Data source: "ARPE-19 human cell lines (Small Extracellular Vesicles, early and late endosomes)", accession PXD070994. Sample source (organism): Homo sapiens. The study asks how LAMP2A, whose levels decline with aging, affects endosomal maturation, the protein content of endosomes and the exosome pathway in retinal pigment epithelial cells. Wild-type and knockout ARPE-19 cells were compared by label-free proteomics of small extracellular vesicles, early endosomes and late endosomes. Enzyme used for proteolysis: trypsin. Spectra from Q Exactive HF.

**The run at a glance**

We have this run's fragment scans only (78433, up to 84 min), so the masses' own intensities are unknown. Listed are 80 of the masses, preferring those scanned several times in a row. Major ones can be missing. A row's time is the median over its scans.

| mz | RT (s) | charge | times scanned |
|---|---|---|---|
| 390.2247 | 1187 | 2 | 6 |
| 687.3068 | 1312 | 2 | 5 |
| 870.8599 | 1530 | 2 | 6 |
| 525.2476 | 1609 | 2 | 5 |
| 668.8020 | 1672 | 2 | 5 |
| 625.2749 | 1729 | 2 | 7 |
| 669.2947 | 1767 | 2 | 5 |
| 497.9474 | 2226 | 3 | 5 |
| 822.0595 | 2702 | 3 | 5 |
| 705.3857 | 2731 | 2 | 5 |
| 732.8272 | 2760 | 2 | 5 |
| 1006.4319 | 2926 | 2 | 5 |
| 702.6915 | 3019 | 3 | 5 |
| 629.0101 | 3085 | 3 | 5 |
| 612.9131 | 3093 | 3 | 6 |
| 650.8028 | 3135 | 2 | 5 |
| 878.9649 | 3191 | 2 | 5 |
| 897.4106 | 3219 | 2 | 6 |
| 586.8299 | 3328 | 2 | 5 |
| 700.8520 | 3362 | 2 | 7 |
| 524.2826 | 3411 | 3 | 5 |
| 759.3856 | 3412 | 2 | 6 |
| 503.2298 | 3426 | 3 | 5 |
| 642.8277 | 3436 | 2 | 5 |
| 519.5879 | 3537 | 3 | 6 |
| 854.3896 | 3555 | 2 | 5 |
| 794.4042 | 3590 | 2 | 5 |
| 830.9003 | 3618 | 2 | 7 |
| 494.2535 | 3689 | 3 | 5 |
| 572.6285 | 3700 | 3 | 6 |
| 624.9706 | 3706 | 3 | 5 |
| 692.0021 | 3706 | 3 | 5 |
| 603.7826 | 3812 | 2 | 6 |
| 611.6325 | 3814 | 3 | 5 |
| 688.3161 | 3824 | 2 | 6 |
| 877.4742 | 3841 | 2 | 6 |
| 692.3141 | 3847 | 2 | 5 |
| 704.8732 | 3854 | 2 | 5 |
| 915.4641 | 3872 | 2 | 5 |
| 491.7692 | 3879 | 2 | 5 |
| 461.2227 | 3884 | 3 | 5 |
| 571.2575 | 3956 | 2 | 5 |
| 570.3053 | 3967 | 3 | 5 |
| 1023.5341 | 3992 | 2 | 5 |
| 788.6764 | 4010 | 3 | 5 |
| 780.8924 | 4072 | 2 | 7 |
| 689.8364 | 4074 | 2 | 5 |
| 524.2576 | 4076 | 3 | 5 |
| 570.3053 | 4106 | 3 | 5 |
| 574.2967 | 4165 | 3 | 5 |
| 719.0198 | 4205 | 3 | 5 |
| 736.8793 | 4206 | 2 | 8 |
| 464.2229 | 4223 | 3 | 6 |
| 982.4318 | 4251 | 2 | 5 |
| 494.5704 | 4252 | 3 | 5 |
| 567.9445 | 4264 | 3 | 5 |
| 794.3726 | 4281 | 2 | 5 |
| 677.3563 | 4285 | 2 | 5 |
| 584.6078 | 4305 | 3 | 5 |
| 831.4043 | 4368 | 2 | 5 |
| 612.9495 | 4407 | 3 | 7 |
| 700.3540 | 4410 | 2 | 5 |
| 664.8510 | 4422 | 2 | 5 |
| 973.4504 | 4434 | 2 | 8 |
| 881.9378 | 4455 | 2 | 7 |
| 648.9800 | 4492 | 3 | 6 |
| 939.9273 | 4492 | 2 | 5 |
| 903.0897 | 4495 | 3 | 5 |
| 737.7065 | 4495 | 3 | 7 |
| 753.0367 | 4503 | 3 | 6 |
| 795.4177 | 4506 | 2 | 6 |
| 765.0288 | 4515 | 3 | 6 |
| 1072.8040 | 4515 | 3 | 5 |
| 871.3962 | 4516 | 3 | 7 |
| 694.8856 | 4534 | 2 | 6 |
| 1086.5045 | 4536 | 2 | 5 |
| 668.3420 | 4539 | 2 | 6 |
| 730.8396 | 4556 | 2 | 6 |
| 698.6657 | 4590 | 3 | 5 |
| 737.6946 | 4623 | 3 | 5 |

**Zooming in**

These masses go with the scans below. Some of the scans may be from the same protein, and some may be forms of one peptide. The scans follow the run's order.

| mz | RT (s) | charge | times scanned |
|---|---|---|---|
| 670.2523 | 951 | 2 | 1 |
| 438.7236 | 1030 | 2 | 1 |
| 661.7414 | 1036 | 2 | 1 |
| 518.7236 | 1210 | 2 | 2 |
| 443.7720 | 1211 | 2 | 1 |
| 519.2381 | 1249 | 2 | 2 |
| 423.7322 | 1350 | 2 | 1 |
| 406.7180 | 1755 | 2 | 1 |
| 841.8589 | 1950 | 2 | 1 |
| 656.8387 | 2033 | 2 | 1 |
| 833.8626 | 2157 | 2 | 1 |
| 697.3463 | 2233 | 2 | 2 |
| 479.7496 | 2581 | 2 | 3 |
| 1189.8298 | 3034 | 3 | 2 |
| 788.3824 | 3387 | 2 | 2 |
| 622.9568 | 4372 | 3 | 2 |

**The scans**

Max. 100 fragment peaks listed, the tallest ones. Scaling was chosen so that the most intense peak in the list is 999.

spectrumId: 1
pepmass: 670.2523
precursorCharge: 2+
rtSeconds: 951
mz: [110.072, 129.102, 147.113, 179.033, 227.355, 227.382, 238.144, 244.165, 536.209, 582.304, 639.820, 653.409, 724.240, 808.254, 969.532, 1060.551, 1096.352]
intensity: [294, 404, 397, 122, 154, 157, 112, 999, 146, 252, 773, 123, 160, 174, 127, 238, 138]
Best candidate: C(+57.02)EHHC(+57.02)PC(+57.02)DPK
Confidence: 90%
Protein: N-acetylglucosamine-1-phosphodiester alpha-N-acetylglucosaminidase (NAGPA, Q9UK23)
Fragment assignments:
  110.072 H immonium
  129.102 y1-H2O
  147.113 y1
  244.165 y2
  724.240 b5
  1096.352 b8

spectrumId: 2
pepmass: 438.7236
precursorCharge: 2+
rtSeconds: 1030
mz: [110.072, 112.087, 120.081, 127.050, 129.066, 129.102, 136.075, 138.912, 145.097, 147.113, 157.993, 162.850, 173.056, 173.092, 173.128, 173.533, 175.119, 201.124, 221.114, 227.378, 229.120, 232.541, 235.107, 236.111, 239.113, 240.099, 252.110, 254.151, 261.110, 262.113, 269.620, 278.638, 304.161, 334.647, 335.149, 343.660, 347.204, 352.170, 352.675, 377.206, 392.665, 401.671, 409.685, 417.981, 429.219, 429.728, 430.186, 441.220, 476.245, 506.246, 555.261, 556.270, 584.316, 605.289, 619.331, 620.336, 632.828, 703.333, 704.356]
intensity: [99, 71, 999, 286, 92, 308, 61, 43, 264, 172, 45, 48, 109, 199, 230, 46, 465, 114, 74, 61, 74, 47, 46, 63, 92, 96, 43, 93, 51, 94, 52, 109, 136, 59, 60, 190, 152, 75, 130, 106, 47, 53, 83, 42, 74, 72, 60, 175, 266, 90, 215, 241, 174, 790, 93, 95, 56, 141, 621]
Best candidate: ATVEETAR
Confidence: 98%
Protein: N-acetylglucosamine-1-phosphodiester alpha-N-acetylglucosaminidase (NAGPA, Q9UK23)
Fragment assignments:
  112.087 R-NH3 immonium
  145.097 a2
  173.092 b2
  175.119 y1
  254.151 b3-H2O
  347.204 y3
  476.245 y4
  605.289 y5
  704.356 y6

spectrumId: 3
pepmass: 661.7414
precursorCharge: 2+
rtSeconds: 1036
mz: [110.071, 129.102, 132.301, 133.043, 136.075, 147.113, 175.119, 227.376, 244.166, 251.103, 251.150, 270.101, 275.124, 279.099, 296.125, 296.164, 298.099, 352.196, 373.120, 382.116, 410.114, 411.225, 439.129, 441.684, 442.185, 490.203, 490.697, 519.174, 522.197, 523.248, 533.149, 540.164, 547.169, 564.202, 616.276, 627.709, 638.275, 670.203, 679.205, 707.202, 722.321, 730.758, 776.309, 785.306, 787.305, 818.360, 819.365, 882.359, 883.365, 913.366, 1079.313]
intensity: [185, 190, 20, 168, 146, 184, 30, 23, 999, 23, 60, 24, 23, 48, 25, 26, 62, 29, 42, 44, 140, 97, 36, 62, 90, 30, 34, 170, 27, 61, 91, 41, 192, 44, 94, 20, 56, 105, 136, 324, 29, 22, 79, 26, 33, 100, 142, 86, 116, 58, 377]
Compared with scan 1, the neutral mass is about 17.02 Da lighter. Shared peaks include that scan's y1 and y2. Moved by the same mass: that scan's b5 to 707.202, b8 to 1079.313.
Best candidate: C(+39.99)EHHC(+57.02)PC(+57.02)DPK
Confidence: 60%
Alternatives: none of these (prob. 40%)
Protein: N-acetylglucosamine-1-phosphodiester alpha-N-acetylglucosaminidase (NAGPA, Q9UK23), if the peptide is right
Fragment assignments:
  110.071 H immonium
  129.102 y1-H2O
  133.043 C(cam) immonium
  147.113 y1
  244.166 y2
  270.101 int HC(+57.02)-CO
  275.124 int HH
  298.099 int HC(+57.02)
  373.120 int PC(+57.02)D
  382.116 a3
  410.114 b3
  519.174 a4
  533.149 int C(+57.02)PC(+57.02)D
  540.164 b8²⁺
  547.169 b4
  564.202 int EHHC(+57.02)
  616.276 y5
  679.205 a5
  707.202 b5
  776.309 y6
  913.366 y7
  1079.313 b8

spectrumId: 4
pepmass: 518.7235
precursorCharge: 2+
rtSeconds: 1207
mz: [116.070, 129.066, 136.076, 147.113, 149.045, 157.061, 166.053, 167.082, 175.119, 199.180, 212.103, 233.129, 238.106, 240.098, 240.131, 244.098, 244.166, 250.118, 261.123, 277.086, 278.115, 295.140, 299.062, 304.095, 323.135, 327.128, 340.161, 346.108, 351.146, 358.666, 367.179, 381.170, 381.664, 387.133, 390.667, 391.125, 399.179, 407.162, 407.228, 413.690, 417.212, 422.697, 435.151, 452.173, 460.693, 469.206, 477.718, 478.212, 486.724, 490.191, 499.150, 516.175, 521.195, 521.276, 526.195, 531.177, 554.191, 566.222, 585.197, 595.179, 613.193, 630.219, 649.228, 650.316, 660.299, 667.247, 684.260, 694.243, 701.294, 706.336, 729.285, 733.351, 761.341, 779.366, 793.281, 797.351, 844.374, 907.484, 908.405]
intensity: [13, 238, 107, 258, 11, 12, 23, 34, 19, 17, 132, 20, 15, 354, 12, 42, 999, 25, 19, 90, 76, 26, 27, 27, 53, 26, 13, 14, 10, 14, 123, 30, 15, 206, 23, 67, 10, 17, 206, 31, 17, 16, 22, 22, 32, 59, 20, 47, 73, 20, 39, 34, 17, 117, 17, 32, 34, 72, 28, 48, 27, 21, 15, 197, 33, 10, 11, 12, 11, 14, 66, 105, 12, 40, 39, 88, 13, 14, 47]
Best candidate: (-17.03)-QQM(+15.99)ENYPK
Confidence: 99%
Protein: CD63 antigen (CD63, P08962)
Fragment assignments:
  136.076 Y immonium
  147.113 y1
  212.103 a2
  233.129 int YP-CO
  240.098 b2
  244.166 y2
  250.118 int NY-CO
  261.123 int YP
  277.086 int M(+15.99)E
  278.115 int NY
  323.135 b3-CH4SO
  367.179 y6-CH4SO²⁺
  387.133 b3
  390.667 y6-NH3²⁺
  391.125 int M(+15.99)EN
  399.179 y6²⁺
  407.228 y3
  486.724 prec-CH4SO²⁺
  499.150 b4-NH3
  516.175 b4
  521.276 y4
  554.191 int M(+15.99)ENY
  566.222 b5-CH4SO
  613.193 b5-NH3
  630.219 b5
  650.316 y5
  729.285 b6-CH4SO
  733.351 y6-CH4SO
  793.281 b6
  797.351 y6

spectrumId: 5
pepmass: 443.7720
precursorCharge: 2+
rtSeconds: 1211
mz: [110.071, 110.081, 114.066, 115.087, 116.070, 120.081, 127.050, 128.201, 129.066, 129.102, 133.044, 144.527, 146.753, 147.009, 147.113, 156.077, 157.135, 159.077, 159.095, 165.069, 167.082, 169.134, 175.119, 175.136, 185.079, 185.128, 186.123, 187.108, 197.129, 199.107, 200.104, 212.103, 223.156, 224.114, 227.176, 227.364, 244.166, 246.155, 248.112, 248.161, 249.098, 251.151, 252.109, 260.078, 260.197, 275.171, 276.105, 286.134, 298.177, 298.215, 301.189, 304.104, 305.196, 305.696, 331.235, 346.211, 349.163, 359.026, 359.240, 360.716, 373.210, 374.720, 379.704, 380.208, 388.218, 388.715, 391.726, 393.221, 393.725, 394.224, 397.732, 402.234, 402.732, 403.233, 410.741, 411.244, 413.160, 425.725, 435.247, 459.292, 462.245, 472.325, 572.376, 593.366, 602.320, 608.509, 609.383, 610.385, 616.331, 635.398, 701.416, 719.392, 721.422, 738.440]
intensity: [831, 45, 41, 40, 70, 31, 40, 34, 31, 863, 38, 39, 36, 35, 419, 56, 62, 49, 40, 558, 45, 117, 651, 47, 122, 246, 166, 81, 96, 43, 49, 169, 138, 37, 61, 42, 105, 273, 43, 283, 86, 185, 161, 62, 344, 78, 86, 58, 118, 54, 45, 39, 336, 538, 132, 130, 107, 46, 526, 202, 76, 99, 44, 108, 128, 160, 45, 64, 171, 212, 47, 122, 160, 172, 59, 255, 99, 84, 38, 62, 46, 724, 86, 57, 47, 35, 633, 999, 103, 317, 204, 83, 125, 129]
Best candidate: GKELLAQK
Confidence: 80%
Alternatives: none of these (prob. 20%)
Protein: BAR/IMD domain-containing adapter protein 2 (BAIAP2, Q9UQB8), if the peptide is right
Fragment assignments:
  129.102 y1-H2O
  147.113 y1
  186.123 b2
  275.171 y2
  298.177 b6-NH3²⁺
  346.211 y3
  459.292 y4
  572.376 y5
  701.416 y6
Apparently also in the isolation window: M(+15.99)QHLIAR (2+, m/z 442.74): y1 175.119, y2 246.155, y3 359.240, b3 413.160, y4 472.325, y5 609.383

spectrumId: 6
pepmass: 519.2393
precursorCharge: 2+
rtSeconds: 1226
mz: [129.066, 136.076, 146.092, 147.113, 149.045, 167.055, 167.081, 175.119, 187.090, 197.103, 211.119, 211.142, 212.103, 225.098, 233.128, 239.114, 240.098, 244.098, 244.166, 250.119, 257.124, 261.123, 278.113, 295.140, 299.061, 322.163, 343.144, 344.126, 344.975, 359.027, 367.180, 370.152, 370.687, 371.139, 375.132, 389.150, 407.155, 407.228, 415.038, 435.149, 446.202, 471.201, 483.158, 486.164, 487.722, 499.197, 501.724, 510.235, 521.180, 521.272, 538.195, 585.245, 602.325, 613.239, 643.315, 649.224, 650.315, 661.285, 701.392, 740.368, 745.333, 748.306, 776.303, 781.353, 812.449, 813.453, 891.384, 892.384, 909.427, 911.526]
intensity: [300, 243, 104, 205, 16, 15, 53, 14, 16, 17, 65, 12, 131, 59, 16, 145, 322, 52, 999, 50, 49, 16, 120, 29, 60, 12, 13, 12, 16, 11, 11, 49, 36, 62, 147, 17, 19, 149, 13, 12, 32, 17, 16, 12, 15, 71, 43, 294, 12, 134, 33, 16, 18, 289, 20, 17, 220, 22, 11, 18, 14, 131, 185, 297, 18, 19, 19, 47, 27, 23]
Against scan 4, the neutral mass is about 1.03 Da heavier. The peaks in common include that scan's y1, y2, y3, y4 and y5.
Best candidate: QQMENYPK
Confidence: 99%
Protein: CD63 antigen (CD63, P08962)
Fragment assignments:
  136.076 Y immonium
  147.113 y1
  233.128 int YP-CO
  239.114 b2-H2O
  240.098 b2-NH3
  244.166 y2
  250.119 int NY-CO
  257.124 b2
  261.123 int YP
  278.113 int NY
  370.152 b3-H2O
  371.139 b3-NH3
  375.132 int MEN
  389.150 int QME
  407.155 int ENY
  407.228 y3
  446.202 y7-H2O²⁺
  499.197 b4-H2O
  510.235 prec-H2O²⁺
  521.272 y4
  538.195 int MENY
  613.239 b5-H2O
  650.315 y5
  776.303 b6-H2O
  781.353 y6
  892.384 y7-NH3
  909.427 y7

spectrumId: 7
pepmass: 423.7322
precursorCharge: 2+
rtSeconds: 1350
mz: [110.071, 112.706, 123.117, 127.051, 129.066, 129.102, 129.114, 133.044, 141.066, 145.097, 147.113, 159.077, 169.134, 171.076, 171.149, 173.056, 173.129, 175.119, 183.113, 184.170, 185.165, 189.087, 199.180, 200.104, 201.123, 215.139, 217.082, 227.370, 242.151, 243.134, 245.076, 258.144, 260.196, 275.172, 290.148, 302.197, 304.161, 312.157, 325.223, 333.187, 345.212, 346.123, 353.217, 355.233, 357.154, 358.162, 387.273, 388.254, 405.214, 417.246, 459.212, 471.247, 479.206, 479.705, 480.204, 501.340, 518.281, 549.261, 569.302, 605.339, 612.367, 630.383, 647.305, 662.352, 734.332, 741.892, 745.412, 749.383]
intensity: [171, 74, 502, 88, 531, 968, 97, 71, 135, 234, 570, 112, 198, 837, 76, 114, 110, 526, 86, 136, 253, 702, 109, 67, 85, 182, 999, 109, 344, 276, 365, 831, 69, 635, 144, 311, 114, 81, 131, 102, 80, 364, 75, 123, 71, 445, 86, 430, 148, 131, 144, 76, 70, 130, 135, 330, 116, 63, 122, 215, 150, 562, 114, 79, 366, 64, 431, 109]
Best candidate: TDELIQK
Confidence: 99%
Protein: ATP-binding cassette sub-family C member 4 (ABCC4, O15439)
Fragment assignments:
  129.102 y1-H2O
  147.113 y1
  189.087 a2
  217.082 b2
  258.144 y2-NH3
  275.172 y2
  346.123 b3
  355.233 int LIQ
  358.162 int DEL
  388.254 y3
  459.212 b4
  471.247 int DELI
  501.340 y4
  612.367 y5-H2O
  630.383 y5
  745.412 y6

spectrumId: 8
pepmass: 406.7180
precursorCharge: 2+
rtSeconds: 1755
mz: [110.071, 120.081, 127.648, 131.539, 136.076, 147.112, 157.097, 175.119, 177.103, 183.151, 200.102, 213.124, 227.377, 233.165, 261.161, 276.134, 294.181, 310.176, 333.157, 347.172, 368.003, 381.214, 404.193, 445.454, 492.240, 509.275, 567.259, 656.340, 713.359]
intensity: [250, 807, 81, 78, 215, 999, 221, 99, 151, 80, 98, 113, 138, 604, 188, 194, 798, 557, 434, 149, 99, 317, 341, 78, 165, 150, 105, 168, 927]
Best candidate: VGFQAYK
Confidence: 99%
Protein: ATP-binding cassette sub-family C member 4 (ABCC4, O15439)
Fragment assignments:
  120.081 F immonium
  136.076 Y immonium
  147.112 y1
  157.097 b2
  200.102 int QA
  276.134 int FQ
  310.176 y2
  333.157 int GFQ
  347.172 int FQA
  381.214 y3
  404.193 int GFQA
  492.240 y4-NH3
  509.275 y4
  656.340 y5
  713.359 y6

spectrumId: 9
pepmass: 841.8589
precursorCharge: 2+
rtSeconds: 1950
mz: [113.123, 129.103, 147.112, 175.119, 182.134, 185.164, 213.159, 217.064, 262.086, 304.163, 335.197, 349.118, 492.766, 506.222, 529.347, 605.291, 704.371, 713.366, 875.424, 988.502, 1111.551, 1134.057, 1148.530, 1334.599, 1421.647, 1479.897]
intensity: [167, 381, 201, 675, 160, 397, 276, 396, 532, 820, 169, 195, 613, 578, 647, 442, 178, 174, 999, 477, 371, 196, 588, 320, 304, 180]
Best candidate: M(+15.99)NSGEC(+57.02)LGNVVSDER
Confidence: 99%
Protein: N-acetylglucosamine-1-phosphodiester alpha-N-acetylglucosaminidase (NAGPA, Q9UK23)
Fragment assignments:
  175.119 y1
  262.086 b2
  304.163 y2
  349.118 b3
  506.222 y4
  605.291 y5
  875.424 y8
  988.502 y9
  1148.530 y10
  1334.599 y12
  1421.647 y13

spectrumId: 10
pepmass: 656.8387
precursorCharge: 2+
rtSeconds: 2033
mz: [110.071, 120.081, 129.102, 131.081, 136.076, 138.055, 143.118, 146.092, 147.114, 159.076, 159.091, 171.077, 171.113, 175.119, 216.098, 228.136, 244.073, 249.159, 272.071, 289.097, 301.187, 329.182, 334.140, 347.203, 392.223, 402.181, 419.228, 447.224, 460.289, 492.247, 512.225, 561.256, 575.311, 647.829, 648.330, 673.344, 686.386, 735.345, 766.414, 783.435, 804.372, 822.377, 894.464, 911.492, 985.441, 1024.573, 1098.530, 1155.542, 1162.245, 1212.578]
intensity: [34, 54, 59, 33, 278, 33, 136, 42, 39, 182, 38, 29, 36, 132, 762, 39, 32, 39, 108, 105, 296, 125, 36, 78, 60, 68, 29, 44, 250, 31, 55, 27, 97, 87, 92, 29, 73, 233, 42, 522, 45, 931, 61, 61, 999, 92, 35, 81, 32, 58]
Best candidate: QC(+57.02)LQPPEATLR
Confidence: 99%
Protein: N-acetylglucosamine-1-phosphodiester alpha-N-acetylglucosaminidase (NAGPA, Q9UK23)
Fragment assignments:
  175.119 y1
  272.071 b2-NH3
  289.097 b2
  392.223 y7²⁺
  402.181 b3
  460.289 y4
  512.225 b4-H2O
  647.829 prec-H2O²⁺
  648.330 prec-NH3²⁺
  686.386 y6
  766.414 y7-NH3
  783.435 y7
  894.464 y8-NH3
  911.492 y8
  1024.573 y9
Apparently also in the isolation window: TGGLYSC(+57.02)DITAR (2+, m/z 657.31): b2 159.076, b3 216.098, b4 329.182, y3 347.203, b5 492.247, y6 735.345, y7 822.377, y8 985.441, y9 1098.530, y10 1155.542, y11 1212.578

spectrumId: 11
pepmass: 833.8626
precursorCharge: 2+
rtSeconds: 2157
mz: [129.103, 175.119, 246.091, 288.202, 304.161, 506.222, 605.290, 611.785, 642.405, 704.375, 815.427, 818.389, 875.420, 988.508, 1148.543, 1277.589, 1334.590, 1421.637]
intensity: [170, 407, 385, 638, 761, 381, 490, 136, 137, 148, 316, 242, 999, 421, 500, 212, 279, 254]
Against scan 9, the neutral mass is about 15.99 Da lighter. Recurring here: that scan's y2, y4, y5, y8, y9, y10, y12 and y13. Moved by the same mass: that scan's b2 to 246.091.
Best candidate: MNSGEC(+57.02)LGNVVSDER
Confidence: 99%
Protein: N-acetylglucosamine-1-phosphodiester alpha-N-acetylglucosaminidase (NAGPA, Q9UK23)
Fragment assignments:
  175.119 y1
  246.091 b2
  304.161 y2
  506.222 y4
  605.290 y5
  818.389 y7
  875.420 y8
  988.508 y9
  1148.543 y10
  1277.589 y11
  1334.590 y12
  1421.637 y13

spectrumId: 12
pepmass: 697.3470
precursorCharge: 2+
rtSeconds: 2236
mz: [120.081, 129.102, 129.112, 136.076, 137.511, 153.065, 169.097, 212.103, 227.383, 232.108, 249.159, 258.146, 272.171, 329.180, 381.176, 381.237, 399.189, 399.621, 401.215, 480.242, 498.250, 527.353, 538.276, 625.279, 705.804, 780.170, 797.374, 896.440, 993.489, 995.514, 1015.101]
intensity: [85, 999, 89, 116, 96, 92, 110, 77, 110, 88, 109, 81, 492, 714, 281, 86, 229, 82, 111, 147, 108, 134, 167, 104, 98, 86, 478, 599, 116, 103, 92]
Best candidate: (-17.03)-QVSTVVC(+57.02)VHEPR
Confidence: 99%
Protein: N-acetylglucosamine-1-phosphodiester alpha-N-acetylglucosaminidase (NAGPA, Q9UK23)
Fragment assignments:
  272.171 y2
  381.176 b4-H2O
  399.189 b4
  401.215 y3
  480.242 b5-H2O
  498.250 b5
  538.276 y4
  797.374 y6
  896.440 y7
  993.489 b9
  995.514 y8

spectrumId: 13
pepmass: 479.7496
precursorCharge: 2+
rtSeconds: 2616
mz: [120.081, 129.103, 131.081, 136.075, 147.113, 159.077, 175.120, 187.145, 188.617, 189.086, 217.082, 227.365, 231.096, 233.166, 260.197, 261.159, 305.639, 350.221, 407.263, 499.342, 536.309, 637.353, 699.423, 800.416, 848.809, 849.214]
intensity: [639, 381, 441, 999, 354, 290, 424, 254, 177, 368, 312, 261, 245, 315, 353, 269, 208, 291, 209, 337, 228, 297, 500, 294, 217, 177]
Best candidate: GTYTEFLK
Confidence: 99%
Protein: ATP-binding cassette sub-family C member 4 (ABCC4, O15439)
Fragment assignments:
  120.081 F immonium
  129.103 y1-H2O
  131.081 a2
  136.075 Y immonium
  147.113 y1
  159.077 b2
  231.096 int TE
  233.166 int FL-CO
  260.197 y2
  261.159 int FL
  407.263 y3
  536.309 y4
  637.353 y5
  800.416 y6

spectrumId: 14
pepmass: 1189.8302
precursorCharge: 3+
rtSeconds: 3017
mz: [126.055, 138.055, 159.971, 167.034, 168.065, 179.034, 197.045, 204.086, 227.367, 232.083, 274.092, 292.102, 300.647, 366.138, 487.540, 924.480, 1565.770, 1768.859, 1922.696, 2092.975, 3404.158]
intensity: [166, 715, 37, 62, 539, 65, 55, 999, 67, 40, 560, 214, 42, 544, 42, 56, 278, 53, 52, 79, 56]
Best candidate: not identified

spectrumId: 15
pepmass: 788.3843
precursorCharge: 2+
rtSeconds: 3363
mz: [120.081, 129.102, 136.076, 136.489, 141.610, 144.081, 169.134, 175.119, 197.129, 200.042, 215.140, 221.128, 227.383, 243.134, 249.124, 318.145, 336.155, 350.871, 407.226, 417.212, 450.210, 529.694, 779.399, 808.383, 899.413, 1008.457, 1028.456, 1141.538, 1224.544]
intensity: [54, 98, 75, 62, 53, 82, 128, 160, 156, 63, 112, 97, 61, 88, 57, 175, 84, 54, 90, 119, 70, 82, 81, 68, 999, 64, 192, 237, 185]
Best candidate: TFSVLEPGGPGGC(+57.02)AAR
Confidence: 90%
Protein: N-acetylglucosamine-1-phosphodiester alpha-N-acetylglucosaminidase (NAGPA, Q9UK23)
Fragment assignments:
  120.081 F immonium
  175.119 y1
  215.140 int LE-CO
  221.128 a2
  243.134 int LE
  249.124 b2
  318.145 b3-H2O
  336.155 b3
  417.212 b4-H2O
  450.210 y10²⁺
  899.413 y10
  1028.456 y11
  1141.538 y12

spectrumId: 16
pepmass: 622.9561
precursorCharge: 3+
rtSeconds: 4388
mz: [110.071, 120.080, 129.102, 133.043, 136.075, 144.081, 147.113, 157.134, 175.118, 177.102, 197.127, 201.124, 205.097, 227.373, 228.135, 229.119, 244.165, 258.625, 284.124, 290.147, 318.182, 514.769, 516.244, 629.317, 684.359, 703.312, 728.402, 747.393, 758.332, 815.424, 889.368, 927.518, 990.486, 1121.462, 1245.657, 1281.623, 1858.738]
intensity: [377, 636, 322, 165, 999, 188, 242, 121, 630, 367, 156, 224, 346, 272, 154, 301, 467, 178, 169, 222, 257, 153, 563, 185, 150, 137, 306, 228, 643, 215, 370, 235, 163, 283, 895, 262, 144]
Best candidate: RLEEDDMYSVLPEDR
Confidence: 99%
Protein: ATP-binding cassette sub-family C member 4 (ABCC4, O15439)
Fragment assignments:
  136.075 Y immonium
  175.118 y1
  258.625 y4²⁺
  290.147 y2
  516.244 y4
  629.317 y5
  728.402 y6
  758.332 b6
  815.424 y7
  889.368 b7
  1121.462 b9-H2O

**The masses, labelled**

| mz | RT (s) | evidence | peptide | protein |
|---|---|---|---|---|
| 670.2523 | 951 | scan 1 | C(+57.02)EHHC(+57.02)PC(+57.02)DPK | NAGPA |
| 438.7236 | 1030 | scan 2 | ATVEETAR | NAGPA |
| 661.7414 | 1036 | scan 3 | C(+39.99)EHHC(+57.02)PC(+57.02)DPK (uncertain) | NAGPA, if the peptide is right |
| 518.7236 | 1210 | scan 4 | (-17.03)-QQM(+15.99)ENYPK | CD63 |
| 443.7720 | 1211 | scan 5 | GKELLAQK (uncertain) | BAIAP2, if the peptide is right |
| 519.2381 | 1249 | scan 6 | QQMENYPK | CD63 |
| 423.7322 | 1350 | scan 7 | TDELIQK | ABCC4 |
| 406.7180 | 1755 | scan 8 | VGFQAYK | ABCC4 |
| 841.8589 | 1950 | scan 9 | M(+15.99)NSGEC(+57.02)LGNVVSDER | NAGPA |
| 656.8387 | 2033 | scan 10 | QC(+57.02)LQPPEATLR | NAGPA |
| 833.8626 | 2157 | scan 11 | MNSGEC(+57.02)LGNVVSDER | NAGPA |
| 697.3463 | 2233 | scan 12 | (-17.03)-QVSTVVC(+57.02)VHEPR | NAGPA |
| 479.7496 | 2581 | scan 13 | GTYTEFLK | ABCC4 |
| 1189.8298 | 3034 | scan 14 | unlabelled | - |
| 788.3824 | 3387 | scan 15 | TFSVLEPGGPGGC(+57.02)AAR | NAGPA |
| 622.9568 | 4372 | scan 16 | RLEEDDMYSVLPEDR | ABCC4 |

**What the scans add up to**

- Scans 1, 2, 9, 10, 11, 12 and 15: 6 peptides of N-acetylglucosamine-1-phosphodiester alpha-N-acetylglucosaminidase (NAGPA, Q9UK23). These scans cover residues 103-118, 121-128, 143-157, 317-328, 408-417 and 428-438 of its 515 residues. Scan 3 may belong here too.
- Scans 7, 8, 13 and 16: 4 peptides of ATP-binding cassette sub-family C member 4 (ABCC4, O15439). These scans cover residues 38-52, 615-622, 696-702 and 1211-1217 of its 1325 residues.